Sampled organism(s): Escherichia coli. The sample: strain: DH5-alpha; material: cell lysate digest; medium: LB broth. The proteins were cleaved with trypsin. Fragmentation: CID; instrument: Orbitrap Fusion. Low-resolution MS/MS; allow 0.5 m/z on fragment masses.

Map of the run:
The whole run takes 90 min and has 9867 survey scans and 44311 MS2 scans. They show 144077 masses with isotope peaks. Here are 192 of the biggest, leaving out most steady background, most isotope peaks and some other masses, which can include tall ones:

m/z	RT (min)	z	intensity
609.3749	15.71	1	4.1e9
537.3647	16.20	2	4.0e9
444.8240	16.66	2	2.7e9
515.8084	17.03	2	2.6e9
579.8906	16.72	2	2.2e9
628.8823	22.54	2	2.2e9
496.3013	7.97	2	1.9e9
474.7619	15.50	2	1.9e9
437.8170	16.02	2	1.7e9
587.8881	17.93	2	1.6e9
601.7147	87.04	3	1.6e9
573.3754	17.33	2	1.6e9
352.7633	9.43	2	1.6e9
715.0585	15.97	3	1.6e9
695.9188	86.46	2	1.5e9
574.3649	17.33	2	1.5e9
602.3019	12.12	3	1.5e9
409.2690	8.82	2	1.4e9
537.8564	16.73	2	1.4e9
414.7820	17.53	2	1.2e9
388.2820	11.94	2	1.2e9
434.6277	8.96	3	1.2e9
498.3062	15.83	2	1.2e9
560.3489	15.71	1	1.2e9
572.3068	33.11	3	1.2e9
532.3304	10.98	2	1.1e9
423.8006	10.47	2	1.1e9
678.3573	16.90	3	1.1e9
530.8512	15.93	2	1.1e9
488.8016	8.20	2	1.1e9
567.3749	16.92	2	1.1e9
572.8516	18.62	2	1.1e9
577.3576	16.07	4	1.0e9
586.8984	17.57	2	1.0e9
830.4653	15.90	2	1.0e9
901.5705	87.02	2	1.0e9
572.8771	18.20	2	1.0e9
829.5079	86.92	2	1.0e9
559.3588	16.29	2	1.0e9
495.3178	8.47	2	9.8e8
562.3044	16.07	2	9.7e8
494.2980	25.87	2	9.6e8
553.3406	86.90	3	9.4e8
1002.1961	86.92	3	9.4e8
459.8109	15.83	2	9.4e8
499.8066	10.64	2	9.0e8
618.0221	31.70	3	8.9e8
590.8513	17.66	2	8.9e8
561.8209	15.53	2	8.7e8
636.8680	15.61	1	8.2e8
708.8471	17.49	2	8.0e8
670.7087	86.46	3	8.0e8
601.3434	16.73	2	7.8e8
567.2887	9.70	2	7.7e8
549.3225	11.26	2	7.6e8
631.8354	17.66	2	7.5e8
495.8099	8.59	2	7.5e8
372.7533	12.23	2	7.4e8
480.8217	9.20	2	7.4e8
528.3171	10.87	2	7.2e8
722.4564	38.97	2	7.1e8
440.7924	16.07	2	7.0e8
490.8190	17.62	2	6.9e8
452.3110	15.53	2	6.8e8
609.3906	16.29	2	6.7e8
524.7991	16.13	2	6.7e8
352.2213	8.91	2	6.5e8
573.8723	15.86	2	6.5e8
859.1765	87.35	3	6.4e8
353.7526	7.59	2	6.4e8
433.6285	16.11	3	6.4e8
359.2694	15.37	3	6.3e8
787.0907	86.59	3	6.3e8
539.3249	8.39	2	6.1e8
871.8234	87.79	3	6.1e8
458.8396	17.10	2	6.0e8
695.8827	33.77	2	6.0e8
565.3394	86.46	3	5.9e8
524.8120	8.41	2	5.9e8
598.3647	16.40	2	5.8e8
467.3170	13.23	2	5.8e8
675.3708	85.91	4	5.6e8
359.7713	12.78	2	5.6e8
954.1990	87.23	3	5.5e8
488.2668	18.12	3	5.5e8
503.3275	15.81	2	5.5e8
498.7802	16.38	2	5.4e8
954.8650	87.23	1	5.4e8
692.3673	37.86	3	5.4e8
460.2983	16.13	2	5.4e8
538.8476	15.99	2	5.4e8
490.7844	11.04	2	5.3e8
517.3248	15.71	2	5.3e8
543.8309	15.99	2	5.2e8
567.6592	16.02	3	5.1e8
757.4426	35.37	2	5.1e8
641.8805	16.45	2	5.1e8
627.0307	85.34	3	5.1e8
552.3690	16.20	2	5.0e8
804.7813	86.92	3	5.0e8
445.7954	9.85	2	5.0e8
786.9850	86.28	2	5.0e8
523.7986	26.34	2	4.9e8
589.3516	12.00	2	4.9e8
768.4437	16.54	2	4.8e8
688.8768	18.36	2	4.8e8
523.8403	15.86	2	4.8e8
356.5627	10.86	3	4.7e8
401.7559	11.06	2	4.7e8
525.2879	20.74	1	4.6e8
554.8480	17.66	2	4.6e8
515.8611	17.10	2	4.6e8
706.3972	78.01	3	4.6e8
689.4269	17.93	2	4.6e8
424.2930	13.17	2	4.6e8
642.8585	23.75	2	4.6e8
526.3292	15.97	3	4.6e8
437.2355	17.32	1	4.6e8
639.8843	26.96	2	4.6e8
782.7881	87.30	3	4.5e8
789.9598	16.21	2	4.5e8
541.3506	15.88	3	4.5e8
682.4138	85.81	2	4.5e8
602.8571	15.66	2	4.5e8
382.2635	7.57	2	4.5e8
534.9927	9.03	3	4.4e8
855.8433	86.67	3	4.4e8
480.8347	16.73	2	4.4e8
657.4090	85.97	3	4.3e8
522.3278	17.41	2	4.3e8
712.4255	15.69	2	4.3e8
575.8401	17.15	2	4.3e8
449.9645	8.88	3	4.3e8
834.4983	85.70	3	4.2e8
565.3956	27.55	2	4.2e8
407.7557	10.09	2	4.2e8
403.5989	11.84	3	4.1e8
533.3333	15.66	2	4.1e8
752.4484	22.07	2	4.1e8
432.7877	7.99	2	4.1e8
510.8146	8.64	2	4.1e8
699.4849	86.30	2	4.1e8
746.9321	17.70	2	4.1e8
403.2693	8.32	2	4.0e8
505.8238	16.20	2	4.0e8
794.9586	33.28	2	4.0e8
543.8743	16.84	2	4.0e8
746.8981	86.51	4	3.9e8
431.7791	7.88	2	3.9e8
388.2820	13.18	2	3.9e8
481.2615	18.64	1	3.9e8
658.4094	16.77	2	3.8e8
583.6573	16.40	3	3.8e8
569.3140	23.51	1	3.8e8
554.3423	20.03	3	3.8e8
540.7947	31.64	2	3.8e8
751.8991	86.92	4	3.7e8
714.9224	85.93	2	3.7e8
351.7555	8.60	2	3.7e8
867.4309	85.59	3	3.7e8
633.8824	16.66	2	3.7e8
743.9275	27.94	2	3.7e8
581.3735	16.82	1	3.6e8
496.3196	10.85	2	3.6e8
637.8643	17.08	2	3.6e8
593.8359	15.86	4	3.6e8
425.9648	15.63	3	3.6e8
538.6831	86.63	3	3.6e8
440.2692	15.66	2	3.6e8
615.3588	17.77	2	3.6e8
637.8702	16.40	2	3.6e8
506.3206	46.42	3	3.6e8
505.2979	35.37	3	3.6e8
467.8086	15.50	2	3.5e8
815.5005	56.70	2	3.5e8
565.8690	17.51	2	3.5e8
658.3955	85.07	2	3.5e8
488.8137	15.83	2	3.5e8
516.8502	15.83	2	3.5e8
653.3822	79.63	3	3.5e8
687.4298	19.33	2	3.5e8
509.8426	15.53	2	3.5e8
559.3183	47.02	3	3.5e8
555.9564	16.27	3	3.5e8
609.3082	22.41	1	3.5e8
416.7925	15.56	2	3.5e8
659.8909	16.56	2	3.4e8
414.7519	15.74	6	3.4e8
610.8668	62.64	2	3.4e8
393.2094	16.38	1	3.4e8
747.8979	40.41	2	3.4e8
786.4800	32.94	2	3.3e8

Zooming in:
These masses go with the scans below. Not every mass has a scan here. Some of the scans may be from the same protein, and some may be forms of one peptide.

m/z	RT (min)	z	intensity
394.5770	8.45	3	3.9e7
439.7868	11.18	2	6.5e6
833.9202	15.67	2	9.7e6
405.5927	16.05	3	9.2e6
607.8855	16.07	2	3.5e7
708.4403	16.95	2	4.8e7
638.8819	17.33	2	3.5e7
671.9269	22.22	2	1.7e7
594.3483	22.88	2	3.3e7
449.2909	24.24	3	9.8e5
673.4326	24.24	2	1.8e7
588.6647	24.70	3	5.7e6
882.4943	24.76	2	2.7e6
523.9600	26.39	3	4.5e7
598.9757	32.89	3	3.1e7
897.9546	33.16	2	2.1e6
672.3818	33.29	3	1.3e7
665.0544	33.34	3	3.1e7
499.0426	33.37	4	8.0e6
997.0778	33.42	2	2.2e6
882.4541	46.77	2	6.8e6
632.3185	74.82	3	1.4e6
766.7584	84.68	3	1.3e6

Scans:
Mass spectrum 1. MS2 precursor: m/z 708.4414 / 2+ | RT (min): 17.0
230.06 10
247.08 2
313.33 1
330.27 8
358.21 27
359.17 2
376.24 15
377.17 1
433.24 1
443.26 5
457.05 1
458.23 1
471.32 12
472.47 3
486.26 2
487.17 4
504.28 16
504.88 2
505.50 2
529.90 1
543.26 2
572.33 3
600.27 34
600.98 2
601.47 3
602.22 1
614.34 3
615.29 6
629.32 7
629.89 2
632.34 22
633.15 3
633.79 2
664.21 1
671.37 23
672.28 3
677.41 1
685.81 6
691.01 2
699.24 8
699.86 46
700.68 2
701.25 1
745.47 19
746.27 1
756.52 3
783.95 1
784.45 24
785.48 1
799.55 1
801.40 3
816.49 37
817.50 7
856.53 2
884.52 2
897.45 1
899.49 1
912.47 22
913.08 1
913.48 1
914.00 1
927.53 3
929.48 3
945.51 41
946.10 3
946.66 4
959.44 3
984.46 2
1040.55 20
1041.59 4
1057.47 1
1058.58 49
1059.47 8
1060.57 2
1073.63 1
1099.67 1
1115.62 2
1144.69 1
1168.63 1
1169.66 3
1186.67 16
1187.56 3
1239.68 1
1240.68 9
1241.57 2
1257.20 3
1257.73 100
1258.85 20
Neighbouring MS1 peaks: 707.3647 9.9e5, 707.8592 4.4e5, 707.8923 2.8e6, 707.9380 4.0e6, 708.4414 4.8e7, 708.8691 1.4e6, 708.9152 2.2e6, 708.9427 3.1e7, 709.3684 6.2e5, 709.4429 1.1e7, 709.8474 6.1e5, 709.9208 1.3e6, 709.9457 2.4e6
Match: [TMT6plex]-QIEALQQK[TMT6plex]
Match confidence: 0.99
Source protein: Aconitate hydratase B (acnB, P36683)
Marked peaks:
330.27  a1
358.21  b1
376.24  y1
377.17  y1 13C
443.26  a2
471.32  b2
472.47  b2 13C
486.26  y2-H2O
504.28  y2
572.33  a3
600.27  b3
614.34  y3-H2O
615.29  y3-NH3
632.34  y3
633.15  y3 13C
671.37  b4
672.28  b4 13C
699.86  prec-H2O^2
745.47  y4
746.27  y4 13C
756.52  a5
784.45  b5
785.48  b5 13C
816.49  y5
817.50  y5 13C
884.52  a6
912.47  b6
927.53  y6-H2O
945.51  y6
1040.55  b7
1058.58  y7
1059.47  y7 13C

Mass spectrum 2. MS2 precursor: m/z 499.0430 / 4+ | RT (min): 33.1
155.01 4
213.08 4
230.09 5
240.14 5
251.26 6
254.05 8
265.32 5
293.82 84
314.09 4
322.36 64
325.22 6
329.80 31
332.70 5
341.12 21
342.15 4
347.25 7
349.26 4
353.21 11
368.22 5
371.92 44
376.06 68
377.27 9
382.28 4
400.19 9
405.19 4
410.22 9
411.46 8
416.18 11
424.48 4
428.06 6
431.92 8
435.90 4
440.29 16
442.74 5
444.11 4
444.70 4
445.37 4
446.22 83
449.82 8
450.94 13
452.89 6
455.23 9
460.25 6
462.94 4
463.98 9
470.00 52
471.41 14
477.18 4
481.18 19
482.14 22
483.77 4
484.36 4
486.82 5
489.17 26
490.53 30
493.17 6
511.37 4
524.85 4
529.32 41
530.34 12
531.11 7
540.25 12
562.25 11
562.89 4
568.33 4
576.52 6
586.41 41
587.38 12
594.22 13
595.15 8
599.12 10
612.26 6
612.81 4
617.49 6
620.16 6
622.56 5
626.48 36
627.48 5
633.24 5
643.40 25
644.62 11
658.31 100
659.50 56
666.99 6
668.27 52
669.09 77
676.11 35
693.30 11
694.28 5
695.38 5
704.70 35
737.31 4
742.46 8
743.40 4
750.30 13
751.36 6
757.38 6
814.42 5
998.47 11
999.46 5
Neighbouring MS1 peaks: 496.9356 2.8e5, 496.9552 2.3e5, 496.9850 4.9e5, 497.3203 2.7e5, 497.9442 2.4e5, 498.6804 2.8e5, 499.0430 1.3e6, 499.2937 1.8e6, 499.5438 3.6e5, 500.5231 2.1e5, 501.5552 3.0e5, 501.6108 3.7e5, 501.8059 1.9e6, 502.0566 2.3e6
Match: [TMT6plex]-EGIEPDQPGVVGPIK[TMT6plex]
Match confidence: 0.99
Source protein: Aconitate hydratase B (acnB, P36683)
Marked peaks:
293.82  y3^2
322.36  y4^2
329.80  b4^2
371.92  y5^2
376.06  y1
416.18  b2
449.82  y7^2
471.41  y2-H2O
529.32  b3
530.34  b3 13C
562.25  y9^2
586.41  y3
587.38  y3 13C
626.48  b10^2
643.40  y4
658.31  b4
659.50  b4 13C
668.27  y11^2
676.11  b11^2
704.70  b12^2
742.46  y5
743.40  y5 13C
998.47  b7
999.46  b7 13C

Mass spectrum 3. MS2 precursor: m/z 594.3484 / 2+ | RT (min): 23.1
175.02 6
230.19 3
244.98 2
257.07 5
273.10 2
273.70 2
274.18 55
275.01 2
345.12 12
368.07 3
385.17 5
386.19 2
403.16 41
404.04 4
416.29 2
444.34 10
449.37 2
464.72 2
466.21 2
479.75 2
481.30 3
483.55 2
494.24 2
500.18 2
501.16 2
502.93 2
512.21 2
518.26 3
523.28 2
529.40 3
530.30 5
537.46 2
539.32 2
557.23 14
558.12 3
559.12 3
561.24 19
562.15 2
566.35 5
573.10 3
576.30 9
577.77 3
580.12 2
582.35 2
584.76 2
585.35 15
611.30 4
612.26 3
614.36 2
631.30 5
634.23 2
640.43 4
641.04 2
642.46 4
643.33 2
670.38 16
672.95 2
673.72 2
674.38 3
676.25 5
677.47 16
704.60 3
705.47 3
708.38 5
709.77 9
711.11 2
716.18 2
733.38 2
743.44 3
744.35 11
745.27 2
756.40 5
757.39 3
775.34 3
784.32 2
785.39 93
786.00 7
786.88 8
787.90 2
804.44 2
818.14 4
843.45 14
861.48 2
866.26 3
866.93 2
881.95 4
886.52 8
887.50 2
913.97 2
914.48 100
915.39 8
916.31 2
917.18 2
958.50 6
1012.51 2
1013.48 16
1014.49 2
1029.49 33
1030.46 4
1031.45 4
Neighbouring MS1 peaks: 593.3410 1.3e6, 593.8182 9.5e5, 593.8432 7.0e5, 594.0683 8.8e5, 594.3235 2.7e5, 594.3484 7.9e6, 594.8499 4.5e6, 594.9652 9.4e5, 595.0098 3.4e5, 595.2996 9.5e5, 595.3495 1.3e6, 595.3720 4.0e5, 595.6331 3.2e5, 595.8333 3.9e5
Match: [TMT6plex]-DVLIDEVR
Match confidence: 0.99
Source protein: Aconitate hydratase B (acnB, P36683)
Marked peaks:
175.02  y1
257.07  y2-NH3
274.18  y2
345.12  b1
385.17  y3-H2O
403.16  y3
404.04  y3 13C
416.29  a2
444.34  b2
501.16  y4-NH3
518.26  y4
557.23  b3
558.12  b3 13C
585.35  prec-H2O^2
631.30  y5
670.38  b4
744.35  y6
745.27  y6 13C
785.39  b5
843.45  y7
914.48  b6
915.39  b6 13C
1013.48  b7
1014.49  b7 13C

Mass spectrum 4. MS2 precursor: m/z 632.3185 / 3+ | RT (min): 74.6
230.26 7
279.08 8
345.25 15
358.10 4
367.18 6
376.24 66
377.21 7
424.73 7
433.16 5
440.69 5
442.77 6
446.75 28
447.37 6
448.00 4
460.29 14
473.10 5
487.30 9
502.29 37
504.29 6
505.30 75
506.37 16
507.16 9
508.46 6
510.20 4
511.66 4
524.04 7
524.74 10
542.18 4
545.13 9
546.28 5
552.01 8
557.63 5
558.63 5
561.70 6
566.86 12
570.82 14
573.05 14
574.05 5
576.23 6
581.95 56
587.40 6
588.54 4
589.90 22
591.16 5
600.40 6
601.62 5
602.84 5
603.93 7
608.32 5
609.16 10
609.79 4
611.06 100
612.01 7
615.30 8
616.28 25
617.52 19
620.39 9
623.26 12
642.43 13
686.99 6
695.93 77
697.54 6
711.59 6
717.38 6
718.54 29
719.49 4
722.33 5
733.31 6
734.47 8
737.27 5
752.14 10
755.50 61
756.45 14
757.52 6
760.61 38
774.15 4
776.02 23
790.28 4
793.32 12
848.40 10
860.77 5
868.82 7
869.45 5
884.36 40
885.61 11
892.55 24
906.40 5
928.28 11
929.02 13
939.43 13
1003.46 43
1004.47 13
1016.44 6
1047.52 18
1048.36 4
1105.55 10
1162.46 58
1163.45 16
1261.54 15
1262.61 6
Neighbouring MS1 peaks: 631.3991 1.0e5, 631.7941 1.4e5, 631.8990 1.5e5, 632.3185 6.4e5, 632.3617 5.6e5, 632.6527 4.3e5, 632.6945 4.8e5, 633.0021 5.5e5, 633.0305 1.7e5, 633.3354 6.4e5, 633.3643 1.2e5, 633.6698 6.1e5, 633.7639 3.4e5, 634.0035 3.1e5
Match: [TMT6plex]-MFDNFYDVEEK[TMT6plex]
Match confidence: 0.99
Source protein: Aconitate hydratase B (acnB, P36683)
Marked peaks:
367.18  y4^2
376.24  y1
377.21  y1 13C
424.73  y5^2
442.77  b5^2
487.30  y2-H2O
505.30  y2
524.74  b6^2
570.82  y7-H2O^2
581.95  b7^2
616.28  y3-H2O
623.26  b3
695.93  b9^2
733.31  y4
737.27  b4
760.61  b10^2
848.40  y5
884.36  b5
1047.52  b6
1048.36  b6 13C
1162.46  b7
1163.45  b7 13C
1261.54  b8
1262.61  b8 13C

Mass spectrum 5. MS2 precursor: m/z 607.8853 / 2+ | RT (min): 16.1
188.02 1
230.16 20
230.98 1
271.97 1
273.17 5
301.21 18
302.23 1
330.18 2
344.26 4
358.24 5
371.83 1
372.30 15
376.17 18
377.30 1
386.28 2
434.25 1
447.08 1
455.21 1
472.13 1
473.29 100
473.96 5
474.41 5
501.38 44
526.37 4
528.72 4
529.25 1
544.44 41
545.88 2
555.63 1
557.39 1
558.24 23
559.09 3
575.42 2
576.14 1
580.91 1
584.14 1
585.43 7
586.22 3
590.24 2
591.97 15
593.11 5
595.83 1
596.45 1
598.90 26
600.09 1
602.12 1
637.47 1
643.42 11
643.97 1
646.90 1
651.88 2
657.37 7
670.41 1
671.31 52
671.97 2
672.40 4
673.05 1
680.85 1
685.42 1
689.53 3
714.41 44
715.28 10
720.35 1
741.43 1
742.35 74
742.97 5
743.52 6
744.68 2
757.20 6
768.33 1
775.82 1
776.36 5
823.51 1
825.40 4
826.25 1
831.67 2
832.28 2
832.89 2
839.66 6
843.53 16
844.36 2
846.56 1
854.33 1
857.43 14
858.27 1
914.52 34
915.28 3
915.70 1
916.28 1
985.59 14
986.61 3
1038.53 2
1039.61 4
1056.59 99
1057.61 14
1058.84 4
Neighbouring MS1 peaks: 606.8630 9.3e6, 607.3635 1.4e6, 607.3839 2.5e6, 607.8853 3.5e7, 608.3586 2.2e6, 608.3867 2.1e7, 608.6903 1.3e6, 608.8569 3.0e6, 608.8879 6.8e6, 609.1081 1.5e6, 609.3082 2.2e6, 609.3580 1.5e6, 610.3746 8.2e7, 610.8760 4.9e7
Match: [TMT6plex]-AAEGIAPK[TMT6plex]
Match confidence: 0.99
Source protein: Aconitate hydratase B (acnB, P36683)
Marked peaks:
273.17  a1
301.21  b1
344.26  a2
358.24  y1-H2O
372.30  b2
376.17  y1
377.30  y1 13C
473.29  y2 or a3
501.38  b3
526.37  y3-H2O
544.44  y3
558.24  b4
559.09  b4 13C
598.90  prec-H2O^2
643.42  a5
657.37  y4
671.31  b5
714.41  y5
715.28  y5 13C
742.35  b6
825.40  y6-H2O
826.25  y6-H2O 13C
843.53  y6
844.36  y6 13C
914.52  y7

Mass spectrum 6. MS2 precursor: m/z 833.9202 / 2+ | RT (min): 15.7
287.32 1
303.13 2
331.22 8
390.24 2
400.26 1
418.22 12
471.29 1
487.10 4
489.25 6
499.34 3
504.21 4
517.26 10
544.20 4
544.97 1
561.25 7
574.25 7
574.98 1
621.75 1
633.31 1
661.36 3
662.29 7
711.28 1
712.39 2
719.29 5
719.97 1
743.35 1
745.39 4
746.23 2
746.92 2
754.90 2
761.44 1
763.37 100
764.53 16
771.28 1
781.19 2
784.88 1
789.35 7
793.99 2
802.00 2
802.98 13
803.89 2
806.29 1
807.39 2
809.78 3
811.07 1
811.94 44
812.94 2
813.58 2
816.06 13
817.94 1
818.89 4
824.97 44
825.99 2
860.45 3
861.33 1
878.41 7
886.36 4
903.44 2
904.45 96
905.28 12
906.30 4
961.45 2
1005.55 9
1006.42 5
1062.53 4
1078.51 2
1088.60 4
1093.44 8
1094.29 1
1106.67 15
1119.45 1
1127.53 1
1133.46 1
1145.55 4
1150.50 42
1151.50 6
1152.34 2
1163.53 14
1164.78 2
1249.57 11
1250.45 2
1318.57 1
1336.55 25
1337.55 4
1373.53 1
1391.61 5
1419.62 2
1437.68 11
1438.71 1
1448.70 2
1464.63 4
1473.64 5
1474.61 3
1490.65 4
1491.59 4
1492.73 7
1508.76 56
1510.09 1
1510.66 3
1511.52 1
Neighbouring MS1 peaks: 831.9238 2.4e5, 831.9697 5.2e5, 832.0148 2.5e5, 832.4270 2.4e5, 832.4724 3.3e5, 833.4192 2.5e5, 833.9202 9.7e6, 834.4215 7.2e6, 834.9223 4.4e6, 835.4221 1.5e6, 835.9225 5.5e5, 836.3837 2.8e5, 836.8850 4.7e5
Match: [TMT6plex]-TSVGSQDTTGPMTR
Match confidence: 0.99
Source protein: Aconitate hydratase B (acnB, P36683)
Marked peaks:
331.22  b1
418.22  b2
489.25  a3
499.34  b3-H2O
504.21  y4
517.26  b3
544.20  y5-NH3
561.25  y5
574.25  b4
661.36  b5
662.29  y6
745.39  y7-H2O
746.23  y7-H2O 13C
763.37  y7
764.53  y7 13C
789.35  b6
824.97  prec-H2O^2
860.45  y8-H2O
878.41  y8
886.36  b7-H2O
904.45  b7
905.28  b7 13C
1005.55  b8
1078.51  a9
1088.60  b9-H2O
1093.44  y10
1094.29  y10 13C
1106.67  b9
1145.55  b10-H2O
1150.50  y11
1151.50  y11 13C
1163.53  b10
1249.57  y12
1250.45  y12 13C
1336.55  y13
1337.55  y13 13C
1391.61  b12
1492.73  b13

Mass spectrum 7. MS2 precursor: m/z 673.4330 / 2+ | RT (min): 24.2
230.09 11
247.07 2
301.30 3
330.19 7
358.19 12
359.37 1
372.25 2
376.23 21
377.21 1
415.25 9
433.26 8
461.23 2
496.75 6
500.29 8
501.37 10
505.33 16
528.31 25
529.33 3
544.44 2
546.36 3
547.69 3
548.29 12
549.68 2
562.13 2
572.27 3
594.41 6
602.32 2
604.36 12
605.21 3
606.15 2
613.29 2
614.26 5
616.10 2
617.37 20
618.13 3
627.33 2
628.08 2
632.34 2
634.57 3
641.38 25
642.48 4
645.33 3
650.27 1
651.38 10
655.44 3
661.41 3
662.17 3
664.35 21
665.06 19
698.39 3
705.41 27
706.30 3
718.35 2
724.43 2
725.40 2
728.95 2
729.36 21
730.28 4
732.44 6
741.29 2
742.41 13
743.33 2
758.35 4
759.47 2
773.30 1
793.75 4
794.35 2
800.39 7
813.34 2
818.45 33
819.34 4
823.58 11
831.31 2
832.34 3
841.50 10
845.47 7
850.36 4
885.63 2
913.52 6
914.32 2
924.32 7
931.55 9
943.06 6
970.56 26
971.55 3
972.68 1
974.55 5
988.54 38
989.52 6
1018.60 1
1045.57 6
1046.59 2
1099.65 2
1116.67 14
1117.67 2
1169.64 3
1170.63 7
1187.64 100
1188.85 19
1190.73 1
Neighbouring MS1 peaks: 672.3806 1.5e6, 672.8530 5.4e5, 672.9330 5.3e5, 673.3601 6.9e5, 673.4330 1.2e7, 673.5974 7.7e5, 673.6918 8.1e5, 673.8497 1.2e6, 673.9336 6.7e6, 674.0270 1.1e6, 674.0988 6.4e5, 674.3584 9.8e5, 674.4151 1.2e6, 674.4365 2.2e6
Match: [TMT6plex]-QGLLTVEK[TMT6plex]
Match confidence: 0.99
Source protein: Aconitate hydratase B (acnB, P36683)
Marked peaks:
330.19  a1
358.19  b1
359.37  b1 13C
376.23  y1
377.21  y1 13C
415.25  b2
500.29  a3
505.33  y2
528.31  b3
529.33  b3 13C
604.36  y3
605.21  y3 13C
641.38  b4
642.48  b4 13C
664.35  prec-H2O^2
705.41  y4
706.30  y4 13C
724.43  b5-H2O
725.40  b5-NH3
742.41  b5
743.33  b5 13C
800.39  y5-H2O
818.45  y5
819.34  y5 13C
823.58  b6-H2O
841.50  b6
913.52  y6-H2O
914.32  y6-H2O 13C
931.55  y6
970.56  b7
988.54  y7
989.52  y7 13C

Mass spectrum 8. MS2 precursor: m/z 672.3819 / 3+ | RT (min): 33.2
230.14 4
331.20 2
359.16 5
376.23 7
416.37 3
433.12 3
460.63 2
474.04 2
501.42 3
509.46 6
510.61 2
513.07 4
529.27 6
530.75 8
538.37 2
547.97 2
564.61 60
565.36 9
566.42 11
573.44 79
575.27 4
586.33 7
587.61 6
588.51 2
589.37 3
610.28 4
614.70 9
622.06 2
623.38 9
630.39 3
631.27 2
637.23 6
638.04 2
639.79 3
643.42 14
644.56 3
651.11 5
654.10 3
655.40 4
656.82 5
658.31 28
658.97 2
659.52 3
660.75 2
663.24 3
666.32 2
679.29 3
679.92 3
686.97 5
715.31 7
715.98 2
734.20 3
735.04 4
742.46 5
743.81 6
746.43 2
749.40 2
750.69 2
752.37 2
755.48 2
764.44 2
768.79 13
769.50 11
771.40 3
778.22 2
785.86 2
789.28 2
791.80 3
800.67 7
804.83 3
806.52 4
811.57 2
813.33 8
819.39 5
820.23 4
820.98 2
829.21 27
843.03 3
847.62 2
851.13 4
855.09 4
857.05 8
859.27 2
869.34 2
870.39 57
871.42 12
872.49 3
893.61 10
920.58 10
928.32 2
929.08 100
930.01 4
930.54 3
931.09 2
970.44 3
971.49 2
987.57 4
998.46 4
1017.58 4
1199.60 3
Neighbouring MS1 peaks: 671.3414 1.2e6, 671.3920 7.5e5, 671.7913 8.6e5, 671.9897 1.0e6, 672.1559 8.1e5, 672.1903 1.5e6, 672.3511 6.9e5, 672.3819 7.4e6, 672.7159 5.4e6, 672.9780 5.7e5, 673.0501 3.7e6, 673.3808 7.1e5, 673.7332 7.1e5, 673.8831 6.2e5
Match: unidentified

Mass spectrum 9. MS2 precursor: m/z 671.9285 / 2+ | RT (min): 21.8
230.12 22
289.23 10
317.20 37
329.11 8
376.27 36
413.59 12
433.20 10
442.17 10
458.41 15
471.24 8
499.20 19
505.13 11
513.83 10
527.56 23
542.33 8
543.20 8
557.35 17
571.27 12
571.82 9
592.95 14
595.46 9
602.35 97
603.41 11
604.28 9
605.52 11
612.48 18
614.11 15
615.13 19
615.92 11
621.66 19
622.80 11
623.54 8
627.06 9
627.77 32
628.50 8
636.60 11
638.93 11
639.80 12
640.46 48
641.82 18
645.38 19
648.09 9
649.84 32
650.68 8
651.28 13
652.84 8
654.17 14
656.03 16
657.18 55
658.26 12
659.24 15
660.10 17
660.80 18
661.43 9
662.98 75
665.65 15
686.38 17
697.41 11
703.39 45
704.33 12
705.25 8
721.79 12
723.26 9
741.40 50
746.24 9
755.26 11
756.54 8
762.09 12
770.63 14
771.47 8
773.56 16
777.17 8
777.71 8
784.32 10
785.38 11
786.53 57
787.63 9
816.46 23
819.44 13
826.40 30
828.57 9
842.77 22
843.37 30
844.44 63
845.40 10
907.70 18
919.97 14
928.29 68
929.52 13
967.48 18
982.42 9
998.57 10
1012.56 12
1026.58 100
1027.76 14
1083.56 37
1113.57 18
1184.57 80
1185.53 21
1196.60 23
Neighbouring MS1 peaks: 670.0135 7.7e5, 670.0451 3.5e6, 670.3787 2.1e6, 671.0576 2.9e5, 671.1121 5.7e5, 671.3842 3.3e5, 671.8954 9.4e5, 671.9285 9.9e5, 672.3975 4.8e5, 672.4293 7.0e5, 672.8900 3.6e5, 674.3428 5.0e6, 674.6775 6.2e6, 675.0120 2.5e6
Match: [TMT6plex]-SPLLTPEK[TMT6plex]
Match confidence: 0.99
Source protein: Aconitate hydratase B (acnB, P36683)
Marked peaks:
289.23  a1
317.20  b1
376.27  y1
513.83  y7^2
602.35  y3
603.41  y3 13C
640.46  b4
662.98  prec-H2O^2
686.38  y4-NH3
703.39  y4
704.33  y4 13C
741.40  b5
816.46  y5
967.48  b7
1026.58  y7
1027.76  y7 13C

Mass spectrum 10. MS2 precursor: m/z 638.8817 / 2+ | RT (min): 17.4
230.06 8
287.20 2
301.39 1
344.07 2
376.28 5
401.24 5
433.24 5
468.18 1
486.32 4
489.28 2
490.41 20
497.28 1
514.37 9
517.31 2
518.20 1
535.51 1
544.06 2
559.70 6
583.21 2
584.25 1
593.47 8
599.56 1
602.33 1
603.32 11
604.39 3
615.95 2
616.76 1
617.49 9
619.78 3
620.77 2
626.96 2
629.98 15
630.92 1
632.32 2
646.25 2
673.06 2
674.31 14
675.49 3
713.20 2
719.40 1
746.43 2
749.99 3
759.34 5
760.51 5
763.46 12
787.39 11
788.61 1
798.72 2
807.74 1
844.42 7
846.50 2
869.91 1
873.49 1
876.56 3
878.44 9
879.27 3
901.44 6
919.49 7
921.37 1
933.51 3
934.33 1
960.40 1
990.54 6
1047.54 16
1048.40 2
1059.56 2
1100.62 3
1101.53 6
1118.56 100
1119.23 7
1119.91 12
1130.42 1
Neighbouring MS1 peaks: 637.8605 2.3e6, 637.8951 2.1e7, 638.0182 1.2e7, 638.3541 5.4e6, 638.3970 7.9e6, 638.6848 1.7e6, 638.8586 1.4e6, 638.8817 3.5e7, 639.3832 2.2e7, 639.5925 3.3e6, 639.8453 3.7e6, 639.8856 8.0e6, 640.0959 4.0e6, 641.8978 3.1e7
Match: [TMT6plex]-GGGLC[Carbamidomethyl]LGGK[TMT6plex]
Match confidence: 0.99
Source protein: Aconitate hydratase B (acnB, P36683)
Marked peaks:
376.28  y1
401.24  b3
433.24  y2
486.32  a4
490.41  y3
514.37  b4
603.32  y4
604.39  y4 13C
629.98  prec-H2O^2
646.25  a5
674.31  b5
675.49  b5 13C
759.34  a6
763.46  y5
787.39  b6
844.42  b7
876.56  y6
901.44  b8
933.51  y7
934.33  y7 13C
990.54  y8

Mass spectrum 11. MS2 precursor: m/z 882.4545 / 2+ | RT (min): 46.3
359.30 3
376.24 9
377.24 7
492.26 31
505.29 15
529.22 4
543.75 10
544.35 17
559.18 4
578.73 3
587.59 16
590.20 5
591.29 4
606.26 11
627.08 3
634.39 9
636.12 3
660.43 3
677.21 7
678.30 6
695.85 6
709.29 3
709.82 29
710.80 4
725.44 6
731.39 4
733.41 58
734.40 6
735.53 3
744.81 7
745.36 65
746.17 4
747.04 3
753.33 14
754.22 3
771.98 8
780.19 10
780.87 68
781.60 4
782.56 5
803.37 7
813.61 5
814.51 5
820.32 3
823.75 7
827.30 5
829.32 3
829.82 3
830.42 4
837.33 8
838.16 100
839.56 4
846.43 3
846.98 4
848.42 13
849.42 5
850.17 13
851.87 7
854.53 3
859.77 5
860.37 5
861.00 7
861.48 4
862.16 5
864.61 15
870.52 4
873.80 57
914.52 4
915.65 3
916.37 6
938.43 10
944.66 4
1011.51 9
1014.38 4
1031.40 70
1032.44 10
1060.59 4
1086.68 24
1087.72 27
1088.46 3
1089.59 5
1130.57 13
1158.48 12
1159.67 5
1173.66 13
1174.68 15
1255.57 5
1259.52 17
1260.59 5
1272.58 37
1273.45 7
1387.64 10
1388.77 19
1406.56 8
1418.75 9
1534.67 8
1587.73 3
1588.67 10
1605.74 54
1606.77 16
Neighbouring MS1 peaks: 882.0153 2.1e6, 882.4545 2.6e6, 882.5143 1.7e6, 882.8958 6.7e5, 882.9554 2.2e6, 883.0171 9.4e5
Against scan 4, this peptide measures about 131.04 Da lighter. Recurring here: scan 4's y1, y2, y4 and y5. Moved by the same mass: scan 4's b3 to 492.26 (b2 here), b4 to 606.26 (b3 here), b5 to 753.33 (b4 here), b6 to 916.37 (b5 here), b7 to 1031.40 (b6 here).
Match: [TMT6plex]-FDNFYDVEEK[TMT6plex]
Match confidence: 0.99
Source protein: Aconitate hydratase B (acnB, P36683)
Marked peaks:
359.30  y1-NH3
376.24  y1
377.24  b1
492.26  b2
505.29  y2
606.26  b3
634.39  y3
725.44  a4
733.41  y4
734.40  y4 13C
753.33  b4
754.22  b4 13C
830.42  y5-H2O
848.42  y5
849.42  y5 13C
873.80  prec-H2O^2
916.37  b5
1011.51  y6
1014.38  b6-NH3
1031.40  b6
1032.44  b6 13C
1130.57  b7
1158.48  y7
1159.67  y7 13C
1255.57  y8-NH3
1259.52  b8
1260.59  b8 13C
1272.58  y8
1273.45  y8 13C
1387.64  y9

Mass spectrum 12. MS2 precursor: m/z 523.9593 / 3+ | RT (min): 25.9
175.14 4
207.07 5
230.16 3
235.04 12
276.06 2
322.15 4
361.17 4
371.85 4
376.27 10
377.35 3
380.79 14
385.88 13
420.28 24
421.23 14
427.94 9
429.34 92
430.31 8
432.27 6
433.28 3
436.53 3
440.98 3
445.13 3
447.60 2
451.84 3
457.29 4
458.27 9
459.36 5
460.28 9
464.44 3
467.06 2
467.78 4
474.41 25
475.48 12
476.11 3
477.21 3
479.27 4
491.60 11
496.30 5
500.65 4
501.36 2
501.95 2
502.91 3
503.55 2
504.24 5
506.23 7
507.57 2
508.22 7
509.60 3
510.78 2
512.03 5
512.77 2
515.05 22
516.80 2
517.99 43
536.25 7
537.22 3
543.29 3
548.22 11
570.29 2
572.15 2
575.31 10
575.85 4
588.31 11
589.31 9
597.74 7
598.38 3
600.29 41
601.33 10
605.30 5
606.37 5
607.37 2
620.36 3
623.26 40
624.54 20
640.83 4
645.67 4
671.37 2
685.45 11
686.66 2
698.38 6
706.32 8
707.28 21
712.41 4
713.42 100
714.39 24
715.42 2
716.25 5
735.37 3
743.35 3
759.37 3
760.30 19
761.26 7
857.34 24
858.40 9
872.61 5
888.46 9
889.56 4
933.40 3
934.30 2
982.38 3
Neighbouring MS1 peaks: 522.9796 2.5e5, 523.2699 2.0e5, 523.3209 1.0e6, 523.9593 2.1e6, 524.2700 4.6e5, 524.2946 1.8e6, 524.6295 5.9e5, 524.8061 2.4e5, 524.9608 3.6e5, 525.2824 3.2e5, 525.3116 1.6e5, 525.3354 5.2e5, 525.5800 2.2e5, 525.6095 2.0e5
Match: [TMT6plex]-EALGLPHSDVFR
Match confidence: 0.99
Source protein: Aconitate hydratase B (acnB, P36683)
Marked peaks:
175.14  y1
322.15  y2
380.79  y6^2
420.28  y7-H2O^2
421.23  y3
429.34  y7^2
474.41  b7^2
536.25  y4
537.22  y4 13C
543.29  b3
575.31  b9^2
600.29  b4
601.33  b4 13C
605.30  y5-H2O
623.26  y5
713.42  b5
714.39  b5 13C
760.30  y6
761.26  y6 13C
857.34  y7
858.40  y7 13C

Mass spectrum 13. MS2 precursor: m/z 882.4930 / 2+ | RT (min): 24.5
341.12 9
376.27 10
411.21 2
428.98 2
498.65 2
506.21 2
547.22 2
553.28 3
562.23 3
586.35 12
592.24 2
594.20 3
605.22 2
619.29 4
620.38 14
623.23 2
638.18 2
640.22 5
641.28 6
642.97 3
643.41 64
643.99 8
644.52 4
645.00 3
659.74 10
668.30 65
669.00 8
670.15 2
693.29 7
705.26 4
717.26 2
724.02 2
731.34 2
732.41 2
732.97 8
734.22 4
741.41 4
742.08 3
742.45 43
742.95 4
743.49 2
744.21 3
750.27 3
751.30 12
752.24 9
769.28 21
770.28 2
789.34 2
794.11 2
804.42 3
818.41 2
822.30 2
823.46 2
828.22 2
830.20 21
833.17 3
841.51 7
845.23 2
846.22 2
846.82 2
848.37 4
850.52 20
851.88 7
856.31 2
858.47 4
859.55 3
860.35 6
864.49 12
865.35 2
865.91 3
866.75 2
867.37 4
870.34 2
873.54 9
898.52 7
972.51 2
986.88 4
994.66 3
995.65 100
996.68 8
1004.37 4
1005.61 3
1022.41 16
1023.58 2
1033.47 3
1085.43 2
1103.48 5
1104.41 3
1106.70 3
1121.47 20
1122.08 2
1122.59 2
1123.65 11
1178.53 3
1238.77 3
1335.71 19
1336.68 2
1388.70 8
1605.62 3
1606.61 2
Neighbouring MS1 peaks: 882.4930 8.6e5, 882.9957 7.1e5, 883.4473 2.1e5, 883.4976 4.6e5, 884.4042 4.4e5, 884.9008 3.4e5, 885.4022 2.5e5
Compared with scan 2, this peptide measures about 229.17 Da lighter. The peaks in common include scan 2's y1, y3, y4, y5 and y11^2. Shifted by that mass: scan 2's b7 to 769.28.
Match: EGIEPDQPGVVGPIK[TMT6plex]
Match confidence: 0.99
Source protein: Aconitate hydratase B (acnB, P36683)
Marked peaks:
376.27  y1
586.35  y3
623.23  b6-H2O
641.28  b6
643.41  y4
668.30  y11^2
732.97  y12^2
742.45  y5
751.30  b7-H2O
769.28  b7
770.28  b7 13C
841.51  y6
848.37  b8-H2O
873.54  prec-H2O^2
898.52  y7
995.65  y8
996.68  y8 13C
1004.37  b10-H2O
1022.41  b10
1023.58  b10 13C
1103.48  b11-H2O
1106.70  y9-NH3
1121.47  b11
1123.65  y9
1178.53  b12
1238.77  y10
1335.71  y11
1336.68  y11 13C
1388.70  b14

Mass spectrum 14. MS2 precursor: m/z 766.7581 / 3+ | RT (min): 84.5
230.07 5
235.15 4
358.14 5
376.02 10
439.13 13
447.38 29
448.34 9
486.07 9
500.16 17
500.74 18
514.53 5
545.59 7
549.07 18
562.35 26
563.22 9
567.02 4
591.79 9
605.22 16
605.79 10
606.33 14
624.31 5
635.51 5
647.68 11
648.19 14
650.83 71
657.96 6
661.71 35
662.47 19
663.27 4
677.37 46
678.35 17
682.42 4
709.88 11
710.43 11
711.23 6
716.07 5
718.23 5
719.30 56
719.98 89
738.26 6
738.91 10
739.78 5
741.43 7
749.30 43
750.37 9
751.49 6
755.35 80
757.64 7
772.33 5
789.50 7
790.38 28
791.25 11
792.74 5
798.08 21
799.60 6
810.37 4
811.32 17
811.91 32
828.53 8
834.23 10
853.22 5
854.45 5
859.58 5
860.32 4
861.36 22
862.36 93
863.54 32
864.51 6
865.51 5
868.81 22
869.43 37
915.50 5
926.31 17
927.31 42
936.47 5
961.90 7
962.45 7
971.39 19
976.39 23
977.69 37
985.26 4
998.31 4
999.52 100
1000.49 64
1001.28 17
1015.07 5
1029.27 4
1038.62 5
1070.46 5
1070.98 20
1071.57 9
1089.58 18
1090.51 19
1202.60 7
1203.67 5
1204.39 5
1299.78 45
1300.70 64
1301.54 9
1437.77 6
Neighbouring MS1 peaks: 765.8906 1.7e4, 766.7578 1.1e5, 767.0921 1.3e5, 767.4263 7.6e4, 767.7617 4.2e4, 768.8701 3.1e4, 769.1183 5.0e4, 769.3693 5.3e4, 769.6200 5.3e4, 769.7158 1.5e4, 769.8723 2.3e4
Match: [TMT6plex]-QGGYNIHPLIDALDDAK[TMT6plex]
Match confidence: 0.99
Source protein: Aconitate hydratase B (acnB, P36683)
Marked peaks:
376.02  y1
447.38  y2
448.34  y2 13C
500.74  b7^2
549.07  b8^2
562.35  y3
563.22  y3 13C
605.22  b9^2
647.68  y16^3
650.83  y10^2
661.71  b10^2
677.37  y4
678.35  y4 13C
709.88  y11-H2O^2
719.30  b11^2 or y11^2
749.30  b5
750.37  b5 13C
755.35  b12^2
772.33  y5-H2O
790.38  y5
791.25  y5 13C
811.91  b13^2
861.36  y6
862.36  b6
863.54  b6 13C
869.43  b14^2
926.31  b15^2
971.39  y16^2 or a7
976.39  y7
999.52  b7
1000.49  b7 13C
1071.57  y8-H2O
1089.58  y8
1202.60  y9
1203.67  y9 13C
1299.78  y10
1437.77  b11

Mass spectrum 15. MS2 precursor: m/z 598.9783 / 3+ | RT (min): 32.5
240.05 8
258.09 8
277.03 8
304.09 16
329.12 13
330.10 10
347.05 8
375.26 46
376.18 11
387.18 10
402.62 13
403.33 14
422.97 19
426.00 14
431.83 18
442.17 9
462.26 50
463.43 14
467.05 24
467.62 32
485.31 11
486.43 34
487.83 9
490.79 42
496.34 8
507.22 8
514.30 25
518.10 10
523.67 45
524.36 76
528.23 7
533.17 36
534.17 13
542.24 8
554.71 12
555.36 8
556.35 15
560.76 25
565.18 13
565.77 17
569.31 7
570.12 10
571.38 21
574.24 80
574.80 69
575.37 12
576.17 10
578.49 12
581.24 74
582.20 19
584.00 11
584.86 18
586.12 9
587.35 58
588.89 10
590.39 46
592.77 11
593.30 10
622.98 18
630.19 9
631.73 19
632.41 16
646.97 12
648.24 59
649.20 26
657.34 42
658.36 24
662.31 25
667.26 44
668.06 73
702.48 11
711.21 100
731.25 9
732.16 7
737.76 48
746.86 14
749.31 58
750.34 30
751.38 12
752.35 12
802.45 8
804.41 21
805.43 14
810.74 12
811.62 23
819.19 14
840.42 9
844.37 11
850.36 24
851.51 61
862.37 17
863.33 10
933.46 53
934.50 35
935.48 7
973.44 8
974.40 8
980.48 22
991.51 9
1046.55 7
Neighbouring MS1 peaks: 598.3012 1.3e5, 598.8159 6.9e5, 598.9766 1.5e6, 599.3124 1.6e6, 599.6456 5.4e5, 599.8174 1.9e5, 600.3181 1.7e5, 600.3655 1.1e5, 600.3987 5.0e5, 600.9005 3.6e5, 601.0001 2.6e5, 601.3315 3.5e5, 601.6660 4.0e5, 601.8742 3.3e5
Match: [TMT6plex]-VEQAFELTDASAER
Match confidence: 0.99
Source protein: Aconitate hydratase B (acnB, P36683)
Marked peaks:
304.09  y2
375.26  y3 or y7^2
431.83  y8^2
462.26  y4
463.43  y4 13C
496.34  y9^2
523.67  b7^2
533.17  y5
534.17  y5 13C
569.31  b3-NH3
574.24  b8^2
631.73  b9^2
648.24  y6
649.20  y6 13C
657.34  b4
658.36  b4 13C
667.26  b10^2
711.21  b11^2
749.31  y7
750.34  y7 13C
804.41  b5
805.43  b5 13C
862.37  y8
863.33  y8 13C
933.46  b6
934.50  b6 13C
991.51  y9
1046.55  b7

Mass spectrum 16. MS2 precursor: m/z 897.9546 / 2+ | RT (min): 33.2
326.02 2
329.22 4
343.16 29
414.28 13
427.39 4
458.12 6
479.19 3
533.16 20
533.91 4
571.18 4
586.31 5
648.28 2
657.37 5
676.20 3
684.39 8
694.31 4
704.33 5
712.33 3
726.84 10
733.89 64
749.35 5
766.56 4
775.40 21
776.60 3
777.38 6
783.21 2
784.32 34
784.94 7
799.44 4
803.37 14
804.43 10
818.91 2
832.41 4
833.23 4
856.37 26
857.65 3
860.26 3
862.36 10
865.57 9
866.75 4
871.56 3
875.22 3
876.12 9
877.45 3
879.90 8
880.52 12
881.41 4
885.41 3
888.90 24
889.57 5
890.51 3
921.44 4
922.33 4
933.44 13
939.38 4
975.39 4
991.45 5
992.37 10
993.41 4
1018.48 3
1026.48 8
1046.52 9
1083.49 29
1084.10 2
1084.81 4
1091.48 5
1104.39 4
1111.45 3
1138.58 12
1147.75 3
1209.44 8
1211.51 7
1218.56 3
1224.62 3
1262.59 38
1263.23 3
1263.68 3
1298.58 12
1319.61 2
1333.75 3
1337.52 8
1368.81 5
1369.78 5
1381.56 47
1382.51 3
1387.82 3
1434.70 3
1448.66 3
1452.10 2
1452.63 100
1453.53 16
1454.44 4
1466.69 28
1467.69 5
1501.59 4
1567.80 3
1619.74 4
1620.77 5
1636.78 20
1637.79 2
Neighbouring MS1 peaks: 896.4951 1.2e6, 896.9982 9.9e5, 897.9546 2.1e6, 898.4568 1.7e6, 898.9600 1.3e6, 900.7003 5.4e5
The same neutral mass as scan 15, at another charge. The peaks in common include that scan's b5, b6, b7, y5, y6, y7, y8 and y9.
Match: [TMT6plex]-VEQAFELTDASAER
Match confidence: 0.90
Source protein: Aconitate hydratase B (acnB, P36683)
Marked peaks:
329.22  b1
533.16  y5
586.31  b3
648.28  y6
657.37  b4
733.89  y13^2
749.35  y7
804.43  b5
862.36  y8
888.90  prec-H2O^2
933.44  b6
991.45  y9
1018.48  a7
1046.52  b7
1138.58  y10
1209.44  y11
1262.59  b9
1319.61  y12-H2O
1333.75  b10
1337.52  y12
1448.66  y13-H2O
1466.69  y13
1467.69  y13 13C
1620.77  b13

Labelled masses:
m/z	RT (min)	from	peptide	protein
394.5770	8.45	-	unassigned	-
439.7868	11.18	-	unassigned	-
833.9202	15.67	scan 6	[TMT6plex]-TSVGSQDTTGPMTR	acnB
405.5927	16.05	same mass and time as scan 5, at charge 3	[TMT6plex]-AAEGIAPK[TMT6plex]	acnB
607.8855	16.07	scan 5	[TMT6plex]-AAEGIAPK[TMT6plex]	acnB
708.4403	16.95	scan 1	[TMT6plex]-QIEALQQK[TMT6plex]	acnB
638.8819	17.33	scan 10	[TMT6plex]-GGGLC[Carbamidomethyl]LGGK[TMT6plex]	acnB
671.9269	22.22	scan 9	[TMT6plex]-SPLLTPEK[TMT6plex]	acnB
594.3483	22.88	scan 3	[TMT6plex]-DVLIDEVR	acnB
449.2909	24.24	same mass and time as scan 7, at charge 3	[TMT6plex]-QGLLTVEK[TMT6plex]	acnB
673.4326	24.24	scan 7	[TMT6plex]-QGLLTVEK[TMT6plex]	acnB
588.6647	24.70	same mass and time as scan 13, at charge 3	EGIEPDQPGVVGPIK[TMT6plex]	acnB
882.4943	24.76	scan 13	EGIEPDQPGVVGPIK[TMT6plex]	acnB
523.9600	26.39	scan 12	[TMT6plex]-EALGLPHSDVFR	acnB
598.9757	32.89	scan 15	[TMT6plex]-VEQAFELTDASAER	acnB
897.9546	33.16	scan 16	[TMT6plex]-VEQAFELTDASAER	acnB
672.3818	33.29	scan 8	unassigned	-
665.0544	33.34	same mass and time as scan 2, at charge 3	[TMT6plex]-EGIEPDQPGVVGPIK[TMT6plex]	acnB
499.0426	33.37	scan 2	[TMT6plex]-EGIEPDQPGVVGPIK[TMT6plex]	acnB
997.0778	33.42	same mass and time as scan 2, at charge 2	[TMT6plex]-EGIEPDQPGVVGPIK[TMT6plex]	acnB
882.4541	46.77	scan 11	[TMT6plex]-FDNFYDVEEK[TMT6plex]	acnB
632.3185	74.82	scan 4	[TMT6plex]-MFDNFYDVEEK[TMT6plex]	acnB
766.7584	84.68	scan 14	[TMT6plex]-QGGYNIHPLIDALDDAK[TMT6plex]	acnB

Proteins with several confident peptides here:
- Scans 1, 2, 3, 4, 5, 6, 7, 9, 10, 11, 12, 13, 14, 15 and 16: 13 peptides of Aconitate hydratase B (acnB, P36683). These scans cover residues 13-20, 78-85, 94-110, 125-135, 207-229, 269-277, 333-340, 359-370, 409-422, 560-567 and 589-602 of its 865 residues.